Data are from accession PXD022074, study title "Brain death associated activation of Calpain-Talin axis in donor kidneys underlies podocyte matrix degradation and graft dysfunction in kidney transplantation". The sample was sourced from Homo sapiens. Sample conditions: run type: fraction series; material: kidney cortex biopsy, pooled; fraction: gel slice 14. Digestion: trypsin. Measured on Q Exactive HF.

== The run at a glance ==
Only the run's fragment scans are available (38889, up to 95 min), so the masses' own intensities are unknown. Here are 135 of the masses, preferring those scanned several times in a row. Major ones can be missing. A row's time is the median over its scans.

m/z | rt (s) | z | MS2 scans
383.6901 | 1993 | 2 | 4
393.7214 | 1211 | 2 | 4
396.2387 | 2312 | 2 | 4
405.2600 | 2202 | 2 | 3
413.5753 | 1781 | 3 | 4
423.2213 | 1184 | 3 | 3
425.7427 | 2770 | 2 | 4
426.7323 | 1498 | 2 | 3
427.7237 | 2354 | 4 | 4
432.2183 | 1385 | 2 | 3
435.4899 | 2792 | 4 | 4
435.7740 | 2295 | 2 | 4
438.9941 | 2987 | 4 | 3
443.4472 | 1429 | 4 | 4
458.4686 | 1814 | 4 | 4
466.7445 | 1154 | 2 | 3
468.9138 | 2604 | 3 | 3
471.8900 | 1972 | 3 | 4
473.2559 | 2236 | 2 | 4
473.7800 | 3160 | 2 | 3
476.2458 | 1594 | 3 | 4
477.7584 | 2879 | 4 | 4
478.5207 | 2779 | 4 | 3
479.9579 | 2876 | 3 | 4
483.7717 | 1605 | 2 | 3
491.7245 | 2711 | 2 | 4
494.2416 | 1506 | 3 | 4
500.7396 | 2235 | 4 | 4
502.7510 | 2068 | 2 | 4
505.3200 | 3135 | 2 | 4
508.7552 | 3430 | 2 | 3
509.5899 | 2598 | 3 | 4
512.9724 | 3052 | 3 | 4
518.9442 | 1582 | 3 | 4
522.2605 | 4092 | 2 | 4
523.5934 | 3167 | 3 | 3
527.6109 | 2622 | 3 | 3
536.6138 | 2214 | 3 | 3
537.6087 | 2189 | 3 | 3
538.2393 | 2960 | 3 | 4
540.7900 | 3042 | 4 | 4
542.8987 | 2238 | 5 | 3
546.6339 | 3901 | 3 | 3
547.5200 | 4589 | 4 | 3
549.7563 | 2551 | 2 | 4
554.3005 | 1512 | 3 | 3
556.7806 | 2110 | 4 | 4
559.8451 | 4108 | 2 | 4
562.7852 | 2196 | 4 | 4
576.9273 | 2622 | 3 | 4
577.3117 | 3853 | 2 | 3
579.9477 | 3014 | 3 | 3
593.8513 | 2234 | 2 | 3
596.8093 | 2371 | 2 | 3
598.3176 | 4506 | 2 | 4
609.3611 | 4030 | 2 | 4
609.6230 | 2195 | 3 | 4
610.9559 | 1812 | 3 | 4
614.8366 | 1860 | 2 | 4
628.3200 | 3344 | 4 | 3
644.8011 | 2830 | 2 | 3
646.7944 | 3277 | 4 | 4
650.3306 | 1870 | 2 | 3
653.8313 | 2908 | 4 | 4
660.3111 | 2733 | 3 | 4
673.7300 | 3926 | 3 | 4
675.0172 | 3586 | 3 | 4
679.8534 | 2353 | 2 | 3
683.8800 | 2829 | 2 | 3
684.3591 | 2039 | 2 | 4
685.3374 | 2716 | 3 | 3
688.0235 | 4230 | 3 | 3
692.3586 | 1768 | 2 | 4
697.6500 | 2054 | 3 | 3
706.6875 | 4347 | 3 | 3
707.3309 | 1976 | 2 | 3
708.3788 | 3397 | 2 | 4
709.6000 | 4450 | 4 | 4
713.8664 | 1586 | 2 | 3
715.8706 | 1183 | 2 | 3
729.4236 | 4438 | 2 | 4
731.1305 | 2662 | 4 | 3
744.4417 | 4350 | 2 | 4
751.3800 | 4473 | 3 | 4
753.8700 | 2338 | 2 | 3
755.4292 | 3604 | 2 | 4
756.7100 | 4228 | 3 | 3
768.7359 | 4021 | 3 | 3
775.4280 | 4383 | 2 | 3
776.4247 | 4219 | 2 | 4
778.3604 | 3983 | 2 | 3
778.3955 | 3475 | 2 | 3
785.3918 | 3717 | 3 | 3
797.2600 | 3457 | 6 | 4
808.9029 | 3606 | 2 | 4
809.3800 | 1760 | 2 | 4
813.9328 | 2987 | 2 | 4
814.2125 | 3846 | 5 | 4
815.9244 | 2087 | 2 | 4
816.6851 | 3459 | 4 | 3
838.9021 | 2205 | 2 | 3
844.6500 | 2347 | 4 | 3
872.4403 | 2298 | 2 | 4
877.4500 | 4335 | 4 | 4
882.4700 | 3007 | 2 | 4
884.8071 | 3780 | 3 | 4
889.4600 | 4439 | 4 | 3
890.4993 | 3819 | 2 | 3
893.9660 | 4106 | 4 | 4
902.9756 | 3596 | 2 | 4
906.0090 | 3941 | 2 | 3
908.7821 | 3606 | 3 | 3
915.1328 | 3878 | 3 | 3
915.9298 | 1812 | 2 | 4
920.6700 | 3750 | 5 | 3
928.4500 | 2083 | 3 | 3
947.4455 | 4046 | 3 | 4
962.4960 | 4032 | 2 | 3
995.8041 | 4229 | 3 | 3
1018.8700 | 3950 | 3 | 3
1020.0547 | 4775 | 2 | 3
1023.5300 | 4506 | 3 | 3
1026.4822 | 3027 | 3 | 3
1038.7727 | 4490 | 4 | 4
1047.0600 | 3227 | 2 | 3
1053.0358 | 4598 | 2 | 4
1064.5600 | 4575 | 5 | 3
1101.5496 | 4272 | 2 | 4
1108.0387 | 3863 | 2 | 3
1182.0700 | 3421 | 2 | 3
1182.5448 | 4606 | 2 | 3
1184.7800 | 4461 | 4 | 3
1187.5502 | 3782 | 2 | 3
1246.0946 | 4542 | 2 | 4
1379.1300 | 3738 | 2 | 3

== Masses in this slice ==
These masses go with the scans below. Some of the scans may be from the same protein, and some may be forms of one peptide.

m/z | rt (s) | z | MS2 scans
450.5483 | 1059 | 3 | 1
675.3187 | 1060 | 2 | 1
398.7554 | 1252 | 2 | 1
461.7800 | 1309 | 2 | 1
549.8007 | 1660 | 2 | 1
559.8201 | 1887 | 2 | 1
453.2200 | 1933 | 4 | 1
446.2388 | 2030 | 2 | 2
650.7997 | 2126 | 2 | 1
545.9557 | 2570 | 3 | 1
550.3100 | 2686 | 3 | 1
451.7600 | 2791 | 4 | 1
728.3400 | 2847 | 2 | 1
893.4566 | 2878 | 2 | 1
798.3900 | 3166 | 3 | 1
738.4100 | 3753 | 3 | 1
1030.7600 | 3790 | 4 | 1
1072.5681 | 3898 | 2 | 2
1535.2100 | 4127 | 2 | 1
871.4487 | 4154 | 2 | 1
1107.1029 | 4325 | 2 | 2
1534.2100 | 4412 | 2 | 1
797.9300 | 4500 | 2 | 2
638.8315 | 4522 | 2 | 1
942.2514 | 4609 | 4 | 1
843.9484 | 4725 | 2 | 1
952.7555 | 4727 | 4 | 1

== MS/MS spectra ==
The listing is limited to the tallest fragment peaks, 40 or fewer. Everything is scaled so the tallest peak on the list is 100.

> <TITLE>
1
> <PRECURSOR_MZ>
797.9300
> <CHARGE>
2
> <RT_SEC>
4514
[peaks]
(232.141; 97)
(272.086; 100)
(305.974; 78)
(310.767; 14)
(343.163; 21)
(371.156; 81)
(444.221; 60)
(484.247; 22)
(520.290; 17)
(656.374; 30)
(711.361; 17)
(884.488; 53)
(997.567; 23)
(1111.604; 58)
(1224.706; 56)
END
Ions assigned: 232.141 (y(2)); 272.086 (b(2)); 343.163 (a(3)); 371.156 (b(3)); 444.221 (y(4)); 484.247 (b(4)); 656.374 (y(6)); 711.361 (b(6)); 884.488 (y(8)); 997.567 (y(9)); 1111.604 (y(10)); 1224.706 (y(11))
Sequences that fit: {"[+42.0106]-DNVLNLEVVLPDGR": "highly likely"}
From: Probable D-lactate dehydrogenase, mitochondrial (LDHD, Q86WU2)

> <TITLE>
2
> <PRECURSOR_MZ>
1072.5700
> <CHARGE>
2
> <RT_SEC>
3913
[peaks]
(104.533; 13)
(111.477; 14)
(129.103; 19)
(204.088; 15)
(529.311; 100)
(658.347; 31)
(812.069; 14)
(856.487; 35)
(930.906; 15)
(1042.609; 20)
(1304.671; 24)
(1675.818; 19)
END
Ions assigned: 529.311 (y(5)); 658.347 (y(6)); 856.487 (y(8)); 1042.609 (y(10)); 1304.671 (y(12)); 1675.818 (y(15))
Sequences that fit: {"ILELNQEDFSVVVEPGVTR": "highly likely"}
From: Probable D-lactate dehydrogenase, mitochondrial (LDHD, Q86WU2)

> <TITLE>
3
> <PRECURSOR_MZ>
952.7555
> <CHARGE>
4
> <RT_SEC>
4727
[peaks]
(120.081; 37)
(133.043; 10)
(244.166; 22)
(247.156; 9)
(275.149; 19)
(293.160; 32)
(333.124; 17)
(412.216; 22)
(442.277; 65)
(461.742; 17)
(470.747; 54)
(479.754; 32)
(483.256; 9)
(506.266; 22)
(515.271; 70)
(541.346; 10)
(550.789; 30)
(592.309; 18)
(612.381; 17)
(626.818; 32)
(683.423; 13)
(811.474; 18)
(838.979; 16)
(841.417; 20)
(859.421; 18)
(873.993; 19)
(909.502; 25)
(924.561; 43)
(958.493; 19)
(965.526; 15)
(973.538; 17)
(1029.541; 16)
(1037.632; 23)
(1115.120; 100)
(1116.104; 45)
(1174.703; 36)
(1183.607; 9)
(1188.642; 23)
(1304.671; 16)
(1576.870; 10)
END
Ions assigned: 120.081 (immonium F); 133.043 (immonium C(cam)); 275.149 (b(2)-H2O); 293.160 (b(2)); 333.124 (internal ATC[+57.0215]); 412.216 (internal PSVQ); 442.277 (y(4)); 470.747 (b(9)-H2O++); 479.754 (b(9)++); 483.256 (internal PSVQA); 506.266 (b(10)-H2O++); 515.271 (b(10)++); 541.346 (y(5)); 550.789 (b(11)++); 592.309 (b(12)-H2O++); 612.381 (y(6)); 683.423 (y(7)); 811.474 (y(8)); 841.417 (b(8)-H2O); 859.421 (b(8)); 873.993 (y(17)++); 909.502 (y(18)++); 924.561 (y(9)); 958.493 (b(9)); 973.538 (y(19)++); 1029.541 (b(10)); 1037.632 (y(10)); 1115.120 (y(22)++); 1174.703 (y(11)); 1183.607 (b(12)-H2O); 1188.642 (y(23)++); 1576.870 (y(15))
Sequences that fit: {"[+42.0106]-LHPAPEATVAATC[+57.0215]AFPSVQAAVDSTVHILQAAVPVAR": "about even"}
From: Probable D-lactate dehydrogenase, mitochondrial (LDHD, Q86WU2), if the peptide is right

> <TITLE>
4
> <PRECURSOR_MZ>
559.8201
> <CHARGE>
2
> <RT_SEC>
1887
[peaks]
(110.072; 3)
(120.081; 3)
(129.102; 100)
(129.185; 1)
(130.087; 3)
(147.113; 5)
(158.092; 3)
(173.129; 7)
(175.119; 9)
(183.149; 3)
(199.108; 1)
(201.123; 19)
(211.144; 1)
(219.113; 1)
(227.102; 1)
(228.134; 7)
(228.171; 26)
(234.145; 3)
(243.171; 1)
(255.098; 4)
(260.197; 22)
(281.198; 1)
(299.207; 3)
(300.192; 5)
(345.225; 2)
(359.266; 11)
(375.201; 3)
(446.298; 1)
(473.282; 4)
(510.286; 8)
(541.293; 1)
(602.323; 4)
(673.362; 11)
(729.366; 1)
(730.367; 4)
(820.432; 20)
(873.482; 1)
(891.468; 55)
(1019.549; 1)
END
Ions assigned: 120.081 (immonium F); 158.092 (y(1)-NH3); 175.119 (y(1)); 211.144 (b(2)-NH3); 219.113 (internal AF); 228.171 (b(2)); 281.198 (b(3)-H2O); 299.207 (b(3)); 345.225 (y(3)); 473.282 (y(4)); 510.286 (y(9)++); 602.323 (y(5)); 673.362 (y(6)); 820.432 (y(7)); 891.468 (y(8)); 1019.549 (y(9))
Sequences that fit: {"VKAFAEQLGR": "almost certain"}
From: Probable D-lactate dehydrogenase, mitochondrial (LDHD, Q86WU2)

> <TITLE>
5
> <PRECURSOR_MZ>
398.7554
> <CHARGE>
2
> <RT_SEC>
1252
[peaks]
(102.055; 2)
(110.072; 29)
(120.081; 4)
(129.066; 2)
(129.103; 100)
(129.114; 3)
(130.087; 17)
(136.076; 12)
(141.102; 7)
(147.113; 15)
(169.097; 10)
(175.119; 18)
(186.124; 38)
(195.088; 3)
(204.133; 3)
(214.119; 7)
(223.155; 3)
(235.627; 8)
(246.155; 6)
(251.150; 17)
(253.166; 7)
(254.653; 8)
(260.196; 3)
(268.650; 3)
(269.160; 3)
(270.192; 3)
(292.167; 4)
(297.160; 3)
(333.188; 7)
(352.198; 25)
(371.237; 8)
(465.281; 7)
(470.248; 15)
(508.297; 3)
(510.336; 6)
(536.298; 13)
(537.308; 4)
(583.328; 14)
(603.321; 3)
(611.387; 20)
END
Ions assigned: 110.072 (immonium H); 129.103 (y(1)-H2O); 130.087 (y(1)-NH3); 147.113 (y(1)); 169.097 (b(2)-NH3); 186.124 (b(2)); 260.196 (y(2)); 269.160 (b(5)++); 352.198 (internal TLH); 465.281 (internal TLHI); 510.336 (y(4)); 537.308 (b(5)); 611.387 (y(5))
Sequences that fit: {"GKTLHIK": "about even"}

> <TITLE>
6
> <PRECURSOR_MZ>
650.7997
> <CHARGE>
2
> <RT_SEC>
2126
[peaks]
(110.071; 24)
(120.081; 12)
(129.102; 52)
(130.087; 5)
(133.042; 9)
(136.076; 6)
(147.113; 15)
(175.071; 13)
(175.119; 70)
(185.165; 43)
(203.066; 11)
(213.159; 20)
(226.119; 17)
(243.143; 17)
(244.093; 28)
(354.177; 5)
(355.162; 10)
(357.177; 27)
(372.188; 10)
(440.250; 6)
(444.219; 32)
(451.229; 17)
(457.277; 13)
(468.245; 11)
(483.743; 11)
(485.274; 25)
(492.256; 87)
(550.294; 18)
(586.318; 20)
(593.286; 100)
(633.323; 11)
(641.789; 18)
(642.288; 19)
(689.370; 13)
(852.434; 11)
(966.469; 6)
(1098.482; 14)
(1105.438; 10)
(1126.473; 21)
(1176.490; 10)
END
Ions assigned: 120.081 (immonium F); 136.076 (immonium Y); 175.071 (a(2)); 175.119 (y(1)); 203.066 (b(2)); 451.229 (y(3)); 483.743 (y(7)-NH3++); 492.256 (y(7)++); 550.294 (y(4)); 593.286 (y(9)++); 641.789 (precursor-H2O++); 642.288 (precursor-NH3++); 689.370 (y(5)-NH3); 852.434 (y(6)-NH3); 966.469 (y(7)-NH3); 1098.482 (a(9)); 1126.473 (b(9))
Sequences that fit: {"DSDNYRVFER": "almost certain"}
From: Endoplasmic reticulum resident protein 44 (ERP44, Q9BS26)

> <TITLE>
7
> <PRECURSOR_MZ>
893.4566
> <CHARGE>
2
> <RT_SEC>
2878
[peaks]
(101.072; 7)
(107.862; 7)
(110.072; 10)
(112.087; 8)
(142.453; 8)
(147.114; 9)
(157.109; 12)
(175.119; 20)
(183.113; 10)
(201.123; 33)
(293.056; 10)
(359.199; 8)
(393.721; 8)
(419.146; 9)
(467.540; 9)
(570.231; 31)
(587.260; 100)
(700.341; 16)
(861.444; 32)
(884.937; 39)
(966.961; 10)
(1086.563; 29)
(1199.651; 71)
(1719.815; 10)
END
Ions assigned: 101.072 (immonium Q); 112.087 (immonium R-NH3); 157.109 (y(1)-H2O); 175.119 (y(1)); 570.231 (b(4)-NH3); 587.260 (b(4)); 700.341 (b(5)); 884.937 (precursor-NH3++); 1086.563 (y(9)); 1199.651 (y(10))
Sequences that fit: {"RWEDLPPQAQNYIR": "about even"}
From: Adenylosuccinate synthetase isozyme 1 (ADSS1, Q8N142), if the peptide is right

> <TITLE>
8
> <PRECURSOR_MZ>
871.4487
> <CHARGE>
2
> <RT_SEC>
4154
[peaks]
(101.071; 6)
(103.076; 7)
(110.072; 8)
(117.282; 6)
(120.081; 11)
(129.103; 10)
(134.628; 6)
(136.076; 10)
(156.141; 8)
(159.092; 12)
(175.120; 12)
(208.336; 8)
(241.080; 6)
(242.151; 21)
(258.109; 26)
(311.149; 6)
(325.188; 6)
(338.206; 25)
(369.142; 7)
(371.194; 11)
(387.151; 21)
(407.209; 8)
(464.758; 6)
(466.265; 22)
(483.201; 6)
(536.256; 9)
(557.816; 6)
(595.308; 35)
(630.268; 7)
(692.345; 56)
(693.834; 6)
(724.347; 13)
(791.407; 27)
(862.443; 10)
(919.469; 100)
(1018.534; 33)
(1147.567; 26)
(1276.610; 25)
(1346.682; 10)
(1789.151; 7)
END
Ions assigned: 101.071 (immonium Q); 175.120 (y(1)); 242.151 (internal LQ); 258.109 (internal QE); 338.206 (b(3)); 369.142 (internal QEE-H2O); 371.194 (internal LQE); 387.151 (internal QEE); 407.209 (y(3)); 466.265 (b(4)); 536.256 (y(4)); 595.308 (b(5)); 692.345 (y(6)); 693.834 (y(13)-H2O++); 724.347 (b(6)); 791.407 (y(7)); 862.443 (y(8)); 919.469 (y(9)); 1018.534 (y(10)); 1147.567 (y(11)); 1276.610 (y(12))
Sequences that fit: {"[-17.0265]-QLLQEEVGAVGVETMR": "highly likely"}
From: Probable D-lactate dehydrogenase, mitochondrial (LDHD, Q86WU2)

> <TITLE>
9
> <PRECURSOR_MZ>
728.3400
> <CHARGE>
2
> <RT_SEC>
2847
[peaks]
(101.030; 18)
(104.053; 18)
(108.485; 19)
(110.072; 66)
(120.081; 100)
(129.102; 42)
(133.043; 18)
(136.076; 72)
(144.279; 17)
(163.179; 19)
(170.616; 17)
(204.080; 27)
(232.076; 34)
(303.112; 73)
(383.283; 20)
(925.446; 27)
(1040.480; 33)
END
Ions assigned: 133.043 (a(1)); 136.076 (immonium Y); 204.080 (a(2)); 232.076 (b(2)); 303.112 (b(3)); 925.446 (y(8)); 1040.480 (y(9))
Sequences that fit: {"C[+57.0215]AALDGAIYC[+57.0215]VSR": "highly likely"}
From: Kelch repeat and BTB domain-containing protein 11 (KBTBD11, O94819)

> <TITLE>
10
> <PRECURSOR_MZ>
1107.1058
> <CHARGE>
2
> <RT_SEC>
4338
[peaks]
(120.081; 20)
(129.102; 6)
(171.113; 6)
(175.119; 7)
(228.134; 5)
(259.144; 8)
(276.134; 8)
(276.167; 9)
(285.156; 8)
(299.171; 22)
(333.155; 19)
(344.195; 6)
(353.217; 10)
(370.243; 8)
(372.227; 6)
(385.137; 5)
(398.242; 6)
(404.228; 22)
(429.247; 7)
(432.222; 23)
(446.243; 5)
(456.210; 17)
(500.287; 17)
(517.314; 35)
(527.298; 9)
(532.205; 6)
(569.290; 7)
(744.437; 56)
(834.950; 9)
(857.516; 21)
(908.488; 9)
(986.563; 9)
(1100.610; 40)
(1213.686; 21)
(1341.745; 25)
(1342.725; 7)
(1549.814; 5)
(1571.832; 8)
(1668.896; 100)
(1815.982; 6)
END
Ions assigned: 120.081 (immonium F); 129.102 (a(2)); 171.113 (internal GI); 175.119 (y(1)); 228.134 (internal IN); 259.144 (y(2)-NH3); 276.134 (internal GAF); 276.167 (y(2)); 299.171 (internal GIGA); 370.243 (a(5)); 398.242 (b(5)); 404.228 (y(3)); 456.210 (internal PTEQ); 500.287 (y(4)-NH3); 517.314 (y(4)); 527.298 (b(6)-H2O); 569.290 (internal PTEQI); 744.437 (y(7)); 834.950 (y(15)++); 857.516 (y(8)); 908.488 (y(16)++); 986.563 (y(9)); 1100.610 (y(10)); 1213.686 (y(11)); 1341.745 (y(12)); 1571.832 (y(14)); 1668.896 (y(15)); 1815.982 (y(16))
Sequences that fit: {"VGIGAFPTEQINEIGGLLQTR": "almost certain"}
From: Adenylosuccinate synthetase isozyme 1 (ADSS1, Q8N142)

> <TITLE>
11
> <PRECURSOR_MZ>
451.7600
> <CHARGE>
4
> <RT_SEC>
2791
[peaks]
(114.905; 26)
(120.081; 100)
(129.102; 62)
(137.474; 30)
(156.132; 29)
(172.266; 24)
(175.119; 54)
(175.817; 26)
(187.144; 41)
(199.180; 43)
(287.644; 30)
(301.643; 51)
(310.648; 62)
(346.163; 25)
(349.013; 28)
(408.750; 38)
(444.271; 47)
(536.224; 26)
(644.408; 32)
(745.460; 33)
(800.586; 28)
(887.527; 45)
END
Ions assigned: 175.119 (y(1)); 301.643 (b(5)-H2O++); 310.648 (b(5)++); 346.163 (b(6)++); 408.750 (y(7)++); 444.271 (y(8)++); 644.408 (y(5)); 745.460 (y(6)); 887.527 (y(8))
Sequences that fit: {"[-17.0265]-QRHNTALLAATDLLKR": "highly likely"}
From: Ubiquinone biosynthesis monooxygenase COQ6, mitochondrial (COQ6, Q9Y2Z9)

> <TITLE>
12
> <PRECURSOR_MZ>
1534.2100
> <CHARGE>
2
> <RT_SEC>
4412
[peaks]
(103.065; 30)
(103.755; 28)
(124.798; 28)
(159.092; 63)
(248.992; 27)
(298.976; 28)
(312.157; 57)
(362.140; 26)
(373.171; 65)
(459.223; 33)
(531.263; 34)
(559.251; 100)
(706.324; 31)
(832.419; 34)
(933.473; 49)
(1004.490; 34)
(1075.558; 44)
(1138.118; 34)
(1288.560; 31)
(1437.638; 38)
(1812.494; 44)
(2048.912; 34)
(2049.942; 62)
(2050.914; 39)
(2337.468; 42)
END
Ions assigned: 159.092 (immonium W); 312.157 (internal PVD); 373.171 (b(4)); 459.223 (internal FPVD); 559.251 (b(5)); 706.324 (b(6)); 832.419 (y(9)); 933.473 (y(10)); 1075.558 (y(12)); 2050.914 (y(22))
Sequences that fit: {"DSGLWFPVDPGADASLC[+57.0215]GM[+15.9949]AATGASGTNAVR": "about even"}
From: Probable D-lactate dehydrogenase, mitochondrial (LDHD, Q86WU2), if the peptide is right

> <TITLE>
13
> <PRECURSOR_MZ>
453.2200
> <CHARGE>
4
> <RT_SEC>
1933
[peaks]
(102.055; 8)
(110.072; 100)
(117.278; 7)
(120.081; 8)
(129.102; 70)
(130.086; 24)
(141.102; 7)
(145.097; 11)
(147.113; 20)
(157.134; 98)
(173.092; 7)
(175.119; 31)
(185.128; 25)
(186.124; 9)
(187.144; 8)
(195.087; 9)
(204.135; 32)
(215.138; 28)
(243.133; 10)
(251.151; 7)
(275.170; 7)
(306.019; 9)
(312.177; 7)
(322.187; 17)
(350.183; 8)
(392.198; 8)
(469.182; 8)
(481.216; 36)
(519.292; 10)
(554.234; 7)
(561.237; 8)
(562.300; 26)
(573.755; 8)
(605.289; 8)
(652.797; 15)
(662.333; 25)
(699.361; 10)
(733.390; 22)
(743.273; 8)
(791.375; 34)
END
Ions assigned: 102.055 (immonium E); 110.072 (immonium H); 129.102 (y(1)-H2O); 130.086 (y(1)-NH3); 147.113 (y(1)); 157.134 (a(2)); 185.128 (b(2)); 186.124 (y(2)-H2O); 195.087 (internal HG); 204.135 (y(2)); 251.151 (internal LH); 322.187 (internal ALH); 350.183 (y(7)++); 392.198 (y(4)); 481.216 (y(14)+++); 562.300 (y(6)); 573.755 (y(11)++); 652.797 (y(13)++); 699.361 (y(7))
Sequences that fit: {"ALALHGTC[+57.0215]TGEHGIGMGK": "highly likely"}
From: Probable D-lactate dehydrogenase, mitochondrial (LDHD, Q86WU2)

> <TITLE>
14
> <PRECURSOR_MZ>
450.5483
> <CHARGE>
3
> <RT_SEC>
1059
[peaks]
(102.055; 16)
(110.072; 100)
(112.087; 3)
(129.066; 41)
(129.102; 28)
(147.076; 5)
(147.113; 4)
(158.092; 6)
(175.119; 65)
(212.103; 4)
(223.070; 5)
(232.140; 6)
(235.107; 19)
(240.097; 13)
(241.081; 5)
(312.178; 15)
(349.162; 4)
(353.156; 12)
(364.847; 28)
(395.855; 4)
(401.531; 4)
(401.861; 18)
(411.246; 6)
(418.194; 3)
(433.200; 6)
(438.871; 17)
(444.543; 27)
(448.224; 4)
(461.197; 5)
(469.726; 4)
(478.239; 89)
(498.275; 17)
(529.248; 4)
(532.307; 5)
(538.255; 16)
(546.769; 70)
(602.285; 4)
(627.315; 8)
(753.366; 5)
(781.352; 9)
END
Ions assigned: 102.055 (a(1)); 110.072 (immonium H); 112.087 (immonium R-NH3); 158.092 (y(1)-NH3); 175.119 (y(1)); 240.097 (b(2)-H2O); 241.081 (b(2)-NH3); 312.178 (y(2)); 353.156 (b(6)-H2O++); 364.847 (y(9)+++); 411.246 (y(3)); 444.543 (precursor-H2O+++); 461.197 (b(8)-H2O++); 469.726 (y(8)-NH3++); 478.239 (y(8)++); 498.275 (y(4)); 538.255 (y(9)-NH3++); 546.769 (y(9)++); 602.285 (y(10)-NH3++); 627.315 (y(5))
Sequences that fit: {"EQHGRDESVHR": "almost certain"}
From: Probable D-lactate dehydrogenase, mitochondrial (LDHD, Q86WU2)

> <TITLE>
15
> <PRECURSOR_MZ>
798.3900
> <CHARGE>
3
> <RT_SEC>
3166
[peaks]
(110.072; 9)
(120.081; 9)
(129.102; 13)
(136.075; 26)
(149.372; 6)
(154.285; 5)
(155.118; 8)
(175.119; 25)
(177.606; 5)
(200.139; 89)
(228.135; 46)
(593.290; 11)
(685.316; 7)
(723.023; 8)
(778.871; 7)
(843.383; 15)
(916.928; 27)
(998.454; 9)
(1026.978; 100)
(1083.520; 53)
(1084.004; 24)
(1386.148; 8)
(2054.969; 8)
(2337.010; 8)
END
Ions assigned: 120.081 (immonium F); 136.075 (immonium Y); 175.119 (y(1)); 200.139 (a(2)); 228.135 (b(2)); 593.290 (y(9)++); 778.871 (y(12)++); 843.383 (y(13)++); 916.928 (y(14)++); 998.454 (y(15)++); 1026.978 (y(16)++); 1083.520 (y(17)++)
Sequences that fit: {"NIIGYFEQKDSDNYRVFER": "highly likely"}
From: Endoplasmic reticulum resident protein 44 (ERP44, Q9BS26)

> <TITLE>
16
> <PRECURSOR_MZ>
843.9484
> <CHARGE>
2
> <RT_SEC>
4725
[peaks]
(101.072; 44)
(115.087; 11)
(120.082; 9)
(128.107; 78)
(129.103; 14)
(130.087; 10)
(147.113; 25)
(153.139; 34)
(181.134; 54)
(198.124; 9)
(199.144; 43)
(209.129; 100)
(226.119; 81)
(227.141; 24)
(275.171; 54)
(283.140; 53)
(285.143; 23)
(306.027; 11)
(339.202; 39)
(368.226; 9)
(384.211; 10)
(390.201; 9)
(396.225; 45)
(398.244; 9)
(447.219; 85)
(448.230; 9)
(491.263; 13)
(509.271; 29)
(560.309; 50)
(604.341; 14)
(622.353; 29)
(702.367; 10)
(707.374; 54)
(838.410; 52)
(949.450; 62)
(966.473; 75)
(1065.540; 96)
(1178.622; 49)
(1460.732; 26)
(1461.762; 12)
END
Ions assigned: 101.072 (immonium Q); 120.082 (immonium F); 128.107 (a(1)); 129.103 (y(1)-H2O); 130.087 (y(1)-NH3); 147.113 (y(1)); 198.124 (internal PQ-CO); 199.144 (a(2)); 209.129 (b(2)-H2O); 226.119 (internal PQ); 227.141 (b(2)); 275.171 (y(3)); 283.140 (internal GPQ); 339.202 (internal PQL); 390.201 (y(4)); 396.225 (internal GPQL); 447.219 (y(5)); 491.263 (b(5)-H2O); 509.271 (b(5)); 560.309 (y(6)); 604.341 (b(6)-H2O); 622.353 (b(6)); 702.367 (y(13)++); 707.374 (y(7)); 838.410 (y(8)); 949.450 (y(9)-NH3); 966.473 (y(9)); 1065.540 (y(10)); 1178.622 (y(11))
Sequences that fit: {"[+42.0106]-LAGPQLVQMFIGDGAK": "about even"}
From: 26S proteasome regulatory subunit 6A (PSMC3, P17980), if the peptide is right

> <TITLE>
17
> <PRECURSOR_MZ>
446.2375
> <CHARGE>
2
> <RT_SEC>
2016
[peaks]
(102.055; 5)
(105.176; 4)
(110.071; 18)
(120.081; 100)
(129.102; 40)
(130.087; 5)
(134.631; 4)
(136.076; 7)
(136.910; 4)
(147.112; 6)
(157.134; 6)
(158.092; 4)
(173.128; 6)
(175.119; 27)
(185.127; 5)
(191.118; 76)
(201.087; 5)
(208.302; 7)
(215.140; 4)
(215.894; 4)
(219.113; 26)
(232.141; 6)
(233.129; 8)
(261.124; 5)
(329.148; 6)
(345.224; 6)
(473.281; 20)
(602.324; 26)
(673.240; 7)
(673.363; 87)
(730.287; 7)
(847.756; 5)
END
Relative to scan 4, this peptide measures about 227.17 Da lighter. Shared peaks include that scan's y(1), y(3), y(4), y(5) and y(6).
Ions assigned: 102.055 (immonium E); 120.081 (immonium F); 158.092 (y(1)-NH3); 175.119 (y(1)); 191.118 (a(2)); 201.087 (internal AE); 219.113 (b(2)); 232.141 (y(2)); 345.224 (y(3)); 473.281 (y(4)); 602.324 (y(5)); 673.363 (y(6))
Sequences that fit: {"AFAEQLGR": "almost certain"}
From: Probable D-lactate dehydrogenase, mitochondrial (LDHD, Q86WU2)

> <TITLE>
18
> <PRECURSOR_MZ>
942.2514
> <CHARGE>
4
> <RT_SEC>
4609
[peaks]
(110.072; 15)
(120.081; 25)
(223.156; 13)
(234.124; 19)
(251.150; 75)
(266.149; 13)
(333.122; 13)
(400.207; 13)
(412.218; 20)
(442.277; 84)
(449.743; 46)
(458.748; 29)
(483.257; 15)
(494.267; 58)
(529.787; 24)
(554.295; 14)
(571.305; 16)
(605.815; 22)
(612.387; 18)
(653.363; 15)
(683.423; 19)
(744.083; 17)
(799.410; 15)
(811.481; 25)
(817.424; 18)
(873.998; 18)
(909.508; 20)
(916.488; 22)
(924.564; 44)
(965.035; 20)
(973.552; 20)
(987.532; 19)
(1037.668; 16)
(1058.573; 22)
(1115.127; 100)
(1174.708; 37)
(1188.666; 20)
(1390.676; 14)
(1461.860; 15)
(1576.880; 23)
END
Ions assigned: 110.072 (immonium H); 120.081 (immonium F); 223.156 (a(2)); 251.150 (b(2)); 266.149 (internal PAP); 333.122 (internal ATC[+57.0215]); 400.207 (b(8)-H2O++); 412.218 (internal PSVQ); 442.277 (y(4)); 449.743 (b(9)-H2O++); 458.748 (b(9)++); 483.257 (internal PSVQA); 494.267 (b(10)++); 529.787 (b(11)++); 554.295 (internal PSVQAA); 571.305 (b(12)-H2O++); 612.387 (y(6)); 683.423 (y(7)); 799.410 (b(8)-H2O); 811.481 (y(8)); 817.424 (b(8)); 873.998 (y(17)++); 909.508 (y(18)++); 916.488 (b(9)); 924.564 (y(9)); 965.035 (y(19)-NH3++); 973.552 (y(19)++); 987.532 (b(10)); 1058.573 (b(11)); 1115.127 (y(22)++); 1174.708 (y(11)); 1188.666 (y(23)++); 1390.676 (b(14)); 1461.860 (y(14)); 1576.880 (y(15))
Sequences that fit: {"LHPAPEATVAATC[+57.0215]AFPSVQAAVDSTVHILQAAVPVAR": "almost certain"}
From: Probable D-lactate dehydrogenase, mitochondrial (LDHD, Q86WU2)

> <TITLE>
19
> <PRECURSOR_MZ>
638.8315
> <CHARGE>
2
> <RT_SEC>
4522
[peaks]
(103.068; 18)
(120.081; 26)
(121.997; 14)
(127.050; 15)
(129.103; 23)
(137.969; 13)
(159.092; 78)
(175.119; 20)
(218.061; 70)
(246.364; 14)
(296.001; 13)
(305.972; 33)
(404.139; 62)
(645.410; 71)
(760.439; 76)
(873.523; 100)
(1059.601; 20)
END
Ions assigned: 159.092 (immonium W); 175.119 (y(1)); 218.061 (b(2)); 404.139 (b(3)); 645.410 (y(5)); 760.439 (y(6)); 873.523 (y(7)); 1059.601 (y(8))
Sequences that fit: {"C[+57.0215]GWLDLMILR": "almost certain"}
From: Adenylosuccinate synthetase isozyme 1 (ADSS1, Q8N142)

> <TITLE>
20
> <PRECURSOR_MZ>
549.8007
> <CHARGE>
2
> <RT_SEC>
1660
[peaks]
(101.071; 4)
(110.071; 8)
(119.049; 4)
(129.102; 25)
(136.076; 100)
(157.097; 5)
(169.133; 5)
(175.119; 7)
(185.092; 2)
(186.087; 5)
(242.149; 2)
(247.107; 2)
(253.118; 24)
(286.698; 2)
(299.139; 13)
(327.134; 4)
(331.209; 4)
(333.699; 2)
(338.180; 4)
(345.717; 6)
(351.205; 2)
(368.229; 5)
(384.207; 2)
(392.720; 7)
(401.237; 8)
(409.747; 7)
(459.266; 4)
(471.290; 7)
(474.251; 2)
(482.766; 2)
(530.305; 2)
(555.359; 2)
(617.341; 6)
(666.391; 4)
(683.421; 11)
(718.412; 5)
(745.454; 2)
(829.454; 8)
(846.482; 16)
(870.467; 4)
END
Ions assigned: 101.071 (immonium Q); 136.076 (immonium Y); 186.087 (internal AN); 242.149 (internal LQ); 253.118 (y(2)); 299.139 (internal YY-CO); 327.134 (internal YY); 333.699 (b(6)-NH3++); 555.359 (b(5)); 666.391 (b(6)-NH3); 683.421 (b(6)); 829.454 (b(7)-NH3); 846.482 (b(7))
Sequences that fit: {"KKANLQYYA": "highly likely"}
From: 26S proteasome regulatory subunit 6A (PSMC3, P17980)

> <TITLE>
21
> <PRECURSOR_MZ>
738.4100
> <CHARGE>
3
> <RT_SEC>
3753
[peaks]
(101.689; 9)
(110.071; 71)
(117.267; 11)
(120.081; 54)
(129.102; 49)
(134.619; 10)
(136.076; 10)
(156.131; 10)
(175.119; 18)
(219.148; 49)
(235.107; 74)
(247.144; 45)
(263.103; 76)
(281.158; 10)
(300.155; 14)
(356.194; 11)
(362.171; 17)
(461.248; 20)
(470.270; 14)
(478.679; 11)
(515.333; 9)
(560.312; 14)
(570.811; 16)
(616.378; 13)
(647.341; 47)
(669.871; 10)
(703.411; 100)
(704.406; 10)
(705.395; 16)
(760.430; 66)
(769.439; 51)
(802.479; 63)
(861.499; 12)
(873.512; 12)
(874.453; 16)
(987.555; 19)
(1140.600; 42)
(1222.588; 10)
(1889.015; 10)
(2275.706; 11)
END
Ions assigned: 110.071 (immonium H); 120.081 (immonium F); 175.119 (y(1)); 219.148 (internal FV-CO); 235.107 (a(2)); 247.144 (internal FV); 263.103 (b(2)); 300.155 (internal VEA); 362.171 (b(3)); 470.270 (y(9)++); 515.333 (y(5)); 570.811 (y(12)++); 616.378 (y(6)); 669.871 (y(14)++); 703.411 (y(7)); 705.395 (y(15)++); 760.430 (y(16)-H2O++); 769.439 (y(16)++); 802.479 (y(8)); 861.499 (y(18)++); 874.453 (b(8)); 1140.600 (y(12))
Sequences that fit: {"DFVEALKAVVGGSHVSTAAVVR as its M+1 isotope": "almost certain"}
From: Probable D-lactate dehydrogenase, mitochondrial (LDHD, Q86WU2)

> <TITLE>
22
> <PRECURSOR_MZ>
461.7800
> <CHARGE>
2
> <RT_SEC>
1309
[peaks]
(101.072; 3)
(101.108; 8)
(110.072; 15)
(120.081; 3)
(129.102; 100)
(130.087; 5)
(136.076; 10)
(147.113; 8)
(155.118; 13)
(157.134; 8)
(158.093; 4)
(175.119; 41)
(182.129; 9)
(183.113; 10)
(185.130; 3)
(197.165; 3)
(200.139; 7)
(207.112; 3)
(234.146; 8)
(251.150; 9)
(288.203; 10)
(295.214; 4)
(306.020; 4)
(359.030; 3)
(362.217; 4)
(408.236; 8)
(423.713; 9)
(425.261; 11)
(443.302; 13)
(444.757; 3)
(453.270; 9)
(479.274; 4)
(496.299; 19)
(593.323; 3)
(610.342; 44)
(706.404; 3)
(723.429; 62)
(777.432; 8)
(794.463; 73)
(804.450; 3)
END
Ions assigned: 101.108 (a(1)); 110.072 (immonium H); 157.134 (internal AL-CO); 158.093 (y(1)-NH3); 175.119 (y(1)); 182.129 (b(2)-H2O); 183.113 (b(2)-NH3); 185.130 (internal AL); 200.139 (b(2)); 251.150 (internal HL); 288.203 (y(2)); 295.214 (b(3)-H2O); 362.217 (y(6)++); 408.236 (y(3)-NH3); 425.261 (y(3)); 453.270 (precursor-NH3++); 479.274 (y(4)-NH3); 496.299 (y(4)); 610.342 (y(5)); 706.404 (y(6)-NH3); 723.429 (y(6)); 777.432 (y(7)-NH3); 794.463 (y(7))
Sequences that fit: {"KALNAHLR": "highly likely"}
From: Probable D-lactate dehydrogenase, mitochondrial (LDHD, Q86WU2)

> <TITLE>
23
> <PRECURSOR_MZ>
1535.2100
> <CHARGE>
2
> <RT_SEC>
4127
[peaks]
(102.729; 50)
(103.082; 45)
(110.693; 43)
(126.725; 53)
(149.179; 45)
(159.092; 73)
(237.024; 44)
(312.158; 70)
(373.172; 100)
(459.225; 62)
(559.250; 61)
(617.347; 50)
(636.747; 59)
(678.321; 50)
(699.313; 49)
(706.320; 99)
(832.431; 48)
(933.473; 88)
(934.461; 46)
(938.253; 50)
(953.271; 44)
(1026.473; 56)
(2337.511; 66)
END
Ions assigned: 159.092 (immonium W); 312.158 (internal PVD); 373.172 (b(4)); 459.225 (internal FPVD); 559.250 (b(5)); 617.347 (y(6)); 678.321 (a(6)); 706.320 (b(6)); 832.431 (y(9)); 933.473 (y(10))
Sequences that fit: {"DSGLWFPVDPGADASLC[+57.0215]GM[+15.9949]AATGASGTNAVR as its M+2 isotope": "about even", "DSGLWFPVDP[+15.9949]GADASLC[+57.0215]GMAATGASGTNAVR as its M+2 isotope": "less likely"}
Same sequence; the site is what is uncertain.
From: Probable D-lactate dehydrogenase, mitochondrial (LDHD, Q86WU2), if the peptide is right

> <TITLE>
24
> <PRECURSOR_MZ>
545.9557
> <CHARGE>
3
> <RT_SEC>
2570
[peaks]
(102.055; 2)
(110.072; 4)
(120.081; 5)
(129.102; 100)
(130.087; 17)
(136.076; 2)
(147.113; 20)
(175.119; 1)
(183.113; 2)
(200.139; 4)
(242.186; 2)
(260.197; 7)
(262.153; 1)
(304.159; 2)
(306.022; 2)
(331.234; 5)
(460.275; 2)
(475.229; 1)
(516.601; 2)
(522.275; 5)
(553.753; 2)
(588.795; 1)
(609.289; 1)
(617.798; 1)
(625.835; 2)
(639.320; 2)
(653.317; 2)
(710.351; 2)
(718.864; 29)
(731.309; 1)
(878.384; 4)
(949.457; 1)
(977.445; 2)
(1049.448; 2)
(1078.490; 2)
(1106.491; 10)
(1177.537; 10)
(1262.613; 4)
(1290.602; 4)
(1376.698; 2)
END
Ions assigned: 102.055 (immonium E); 120.081 (b(3)-H2O++); 129.102 (y(1)-H2O); 130.087 (y(1)-NH3); 147.113 (y(1)); 183.113 (b(2)-NH3); 200.139 (b(2)); 242.186 (y(2)-H2O); 260.197 (y(2)); 331.234 (y(3)); 460.275 (y(4)); 522.275 (y(13)+++); 588.795 (b(10)++); 625.835 (y(10)++); 653.317 (b(11)++); 710.351 (y(12)-NH3++); 718.864 (y(12)++)
Sequences that fit: {"AKGELC[+57.0215]RDFVEALK": "highly likely"}
From: Probable D-lactate dehydrogenase, mitochondrial (LDHD, Q86WU2)

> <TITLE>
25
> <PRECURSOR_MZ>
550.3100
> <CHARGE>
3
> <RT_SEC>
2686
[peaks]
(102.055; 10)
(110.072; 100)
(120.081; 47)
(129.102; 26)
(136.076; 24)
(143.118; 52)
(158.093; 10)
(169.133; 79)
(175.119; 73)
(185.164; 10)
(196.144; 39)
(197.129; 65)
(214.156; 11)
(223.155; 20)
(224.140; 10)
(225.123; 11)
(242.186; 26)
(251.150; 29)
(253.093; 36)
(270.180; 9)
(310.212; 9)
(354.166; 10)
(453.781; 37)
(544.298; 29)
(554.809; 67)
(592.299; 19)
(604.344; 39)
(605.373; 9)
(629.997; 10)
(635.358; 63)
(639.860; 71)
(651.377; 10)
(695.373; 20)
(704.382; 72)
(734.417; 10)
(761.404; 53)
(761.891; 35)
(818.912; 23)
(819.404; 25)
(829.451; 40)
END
Ions assigned: 102.055 (immonium E); 136.076 (immonium Y); 158.093 (y(1)-NH3); 175.119 (y(1)); 214.156 (a(2)); 224.140 (b(2)-H2O); 225.123 (b(2)-NH3); 354.166 (b(3)-NH3); 453.781 (y(7)++); 544.298 (precursor-H2O+++); 554.809 (y(9)++); 604.344 (y(10)++); 639.860 (y(11)++); 651.377 (y(5)); 695.373 (y(12)-H2O++); 704.382 (y(12)++)
Sequences that fit: {"QLEAVSDRVTVLYR": "highly likely"}
From: Ubiquinone biosynthesis monooxygenase COQ6, mitochondrial (COQ6, Q9Y2Z9)

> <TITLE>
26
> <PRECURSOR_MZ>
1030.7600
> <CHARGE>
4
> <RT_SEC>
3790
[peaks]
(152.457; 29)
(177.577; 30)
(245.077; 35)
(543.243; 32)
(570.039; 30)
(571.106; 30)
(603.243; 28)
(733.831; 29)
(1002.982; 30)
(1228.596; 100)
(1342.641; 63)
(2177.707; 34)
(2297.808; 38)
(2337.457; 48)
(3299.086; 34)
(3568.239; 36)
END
Ions assigned: 245.077 (b(2)); 543.243 (b(5)); 1228.596 (y(11)); 1342.641 (y(12))
Sequences that fit: {"EDLNASGLTGSIVGHVGDGNFHC[+57.0215]ILLVNPDDAEELGRVK as its M+2 isotope": "less likely", "EDLNASGLTGSIVGHVGDGN[+0.9840]FHC[+57.0215]ILLVNPDDAEELGRVK as its M+1 isotope": "less likely"}
The extra dalton could be deamidation or an isotope peak.
From: Probable D-lactate dehydrogenase, mitochondrial (LDHD, Q86WU2), if the peptide is right

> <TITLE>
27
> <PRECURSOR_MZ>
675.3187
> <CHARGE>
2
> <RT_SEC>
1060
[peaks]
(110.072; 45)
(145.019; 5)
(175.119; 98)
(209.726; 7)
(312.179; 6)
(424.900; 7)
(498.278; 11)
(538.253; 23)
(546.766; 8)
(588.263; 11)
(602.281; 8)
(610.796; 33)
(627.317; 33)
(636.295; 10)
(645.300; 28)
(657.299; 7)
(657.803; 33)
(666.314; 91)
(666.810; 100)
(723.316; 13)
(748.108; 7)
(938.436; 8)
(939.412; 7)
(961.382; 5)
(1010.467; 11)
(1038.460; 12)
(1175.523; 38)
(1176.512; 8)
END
Same neutral mass as scan 14, at another charge and at about the same time. Recurring here: that scan's y(1), y(2), y(4), y(5) and y(9)++.
Ions assigned: 110.072 (immonium H); 175.119 (y(1)); 312.179 (y(2)); 498.278 (y(4)); 538.253 (y(9)-NH3++); 546.766 (y(9)++); 588.263 (b(10)++); 602.281 (y(10)-NH3++); 610.796 (y(10)++); 627.317 (y(5)); 666.314 (precursor-H2O++); 666.810 (precursor-NH3++); 723.316 (b(6)); 938.436 (y(8)-NH3); 1010.467 (a(9)); 1038.460 (b(9)); 1175.523 (b(10))
Sequences that fit: {"EQHGRDESVHR": "almost certain"}
From: Probable D-lactate dehydrogenase, mitochondrial (LDHD, Q86WU2)

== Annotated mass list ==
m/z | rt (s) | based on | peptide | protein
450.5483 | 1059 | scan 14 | EQHGRDESVHR | LDHD
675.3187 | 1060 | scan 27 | EQHGRDESVHR | LDHD
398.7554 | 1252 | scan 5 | GKTLHIK (uncertain) | -
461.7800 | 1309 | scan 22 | KALNAHLR | LDHD
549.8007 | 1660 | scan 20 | KKANLQYYA | PSMC3
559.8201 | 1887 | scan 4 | VKAFAEQLGR | LDHD
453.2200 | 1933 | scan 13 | ALALHGTC[+57.0215]TGEHGIGMGK | LDHD
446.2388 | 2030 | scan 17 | AFAEQLGR | LDHD
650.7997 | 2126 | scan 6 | DSDNYRVFER | ERP44
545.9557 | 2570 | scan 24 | AKGELC[+57.0215]RDFVEALK | LDHD
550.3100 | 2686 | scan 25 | QLEAVSDRVTVLYR | COQ6
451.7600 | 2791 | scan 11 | [-17.0265]-QRHNTALLAATDLLKR | COQ6
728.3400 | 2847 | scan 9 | C[+57.0215]AALDGAIYC[+57.0215]VSR | KBTBD11
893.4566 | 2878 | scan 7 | RWEDLPPQAQNYIR (uncertain) | ADSS1, if the peptide is right
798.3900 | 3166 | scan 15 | NIIGYFEQKDSDNYRVFER | ERP44
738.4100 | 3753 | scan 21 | DFVEALKAVVGGSHVSTAAVVR as its M+1 isotope | LDHD
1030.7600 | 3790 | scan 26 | EDLNASGLTGSIVGHVGDGNFHC[+57.0215]ILLVNPDDAEELGRVK as its M+2 isotope (only a guess) | LDHD, if the peptide is right
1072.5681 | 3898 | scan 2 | ILELNQEDFSVVVEPGVTR | LDHD
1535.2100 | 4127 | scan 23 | DSGLWFPVDPGADASLC[+57.0215]GM[+15.9949]AATGASGTNAVR as its M+2 isotope (uncertain) | LDHD, if the peptide is right
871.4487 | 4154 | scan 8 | [-17.0265]-QLLQEEVGAVGVETMR | LDHD
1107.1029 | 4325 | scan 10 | VGIGAFPTEQINEIGGLLQTR | ADSS1
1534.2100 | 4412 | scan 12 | DSGLWFPVDPGADASLC[+57.0215]GM[+15.9949]AATGASGTNAVR (uncertain) | LDHD, if the peptide is right
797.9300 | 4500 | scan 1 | [+42.0106]-DNVLNLEVVLPDGR | LDHD
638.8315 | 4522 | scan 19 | C[+57.0215]GWLDLMILR | ADSS1
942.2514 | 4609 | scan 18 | LHPAPEATVAATC[+57.0215]AFPSVQAAVDSTVHILQAAVPVAR | LDHD
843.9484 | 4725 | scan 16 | [+42.0106]-LAGPQLVQMFIGDGAK (uncertain) | PSMC3, if the peptide is right
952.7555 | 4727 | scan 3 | [+42.0106]-LHPAPEATVAATC[+57.0215]AFPSVQAAVDSTVHILQAAVPVAR (uncertain) | LDHD, if the peptide is right

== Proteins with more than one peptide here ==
- Scans 1, 2, 4, 8, 13, 14, 17, 18, 21, 22, 24 and 27: 11 peptides of Probable D-lactate dehydrogenase, mitochondrial (LDHD, Q86WU2). These scans cover residues 23-62, 122-148, 185-198, 262-298, 444-453, 455-472 and 474-489 of its 507 residues. Scans 3, 12, 23 and 26 may belong here too.
- Scans 6 and 15: 2 peptides of Endoplasmic reticulum resident protein 44 (ERP44, Q9BS26). These scans cover residues 162-180 of its 406 residues.
- Scans 10 and 19: 2 peptides of Adenylosuccinate synthetase isozyme 1 (ADSS1, Q8N142). These scans cover residues 305-325 and 339-348 of its 457 residues. Scan 7 may belong here too.
- Scans 11 and 25: 2 peptides of Ubiquinone biosynthesis monooxygenase COQ6, mitochondrial (COQ6, Q9Y2Z9). These scans cover residues 155-168 and 417-432 of its 468 residues.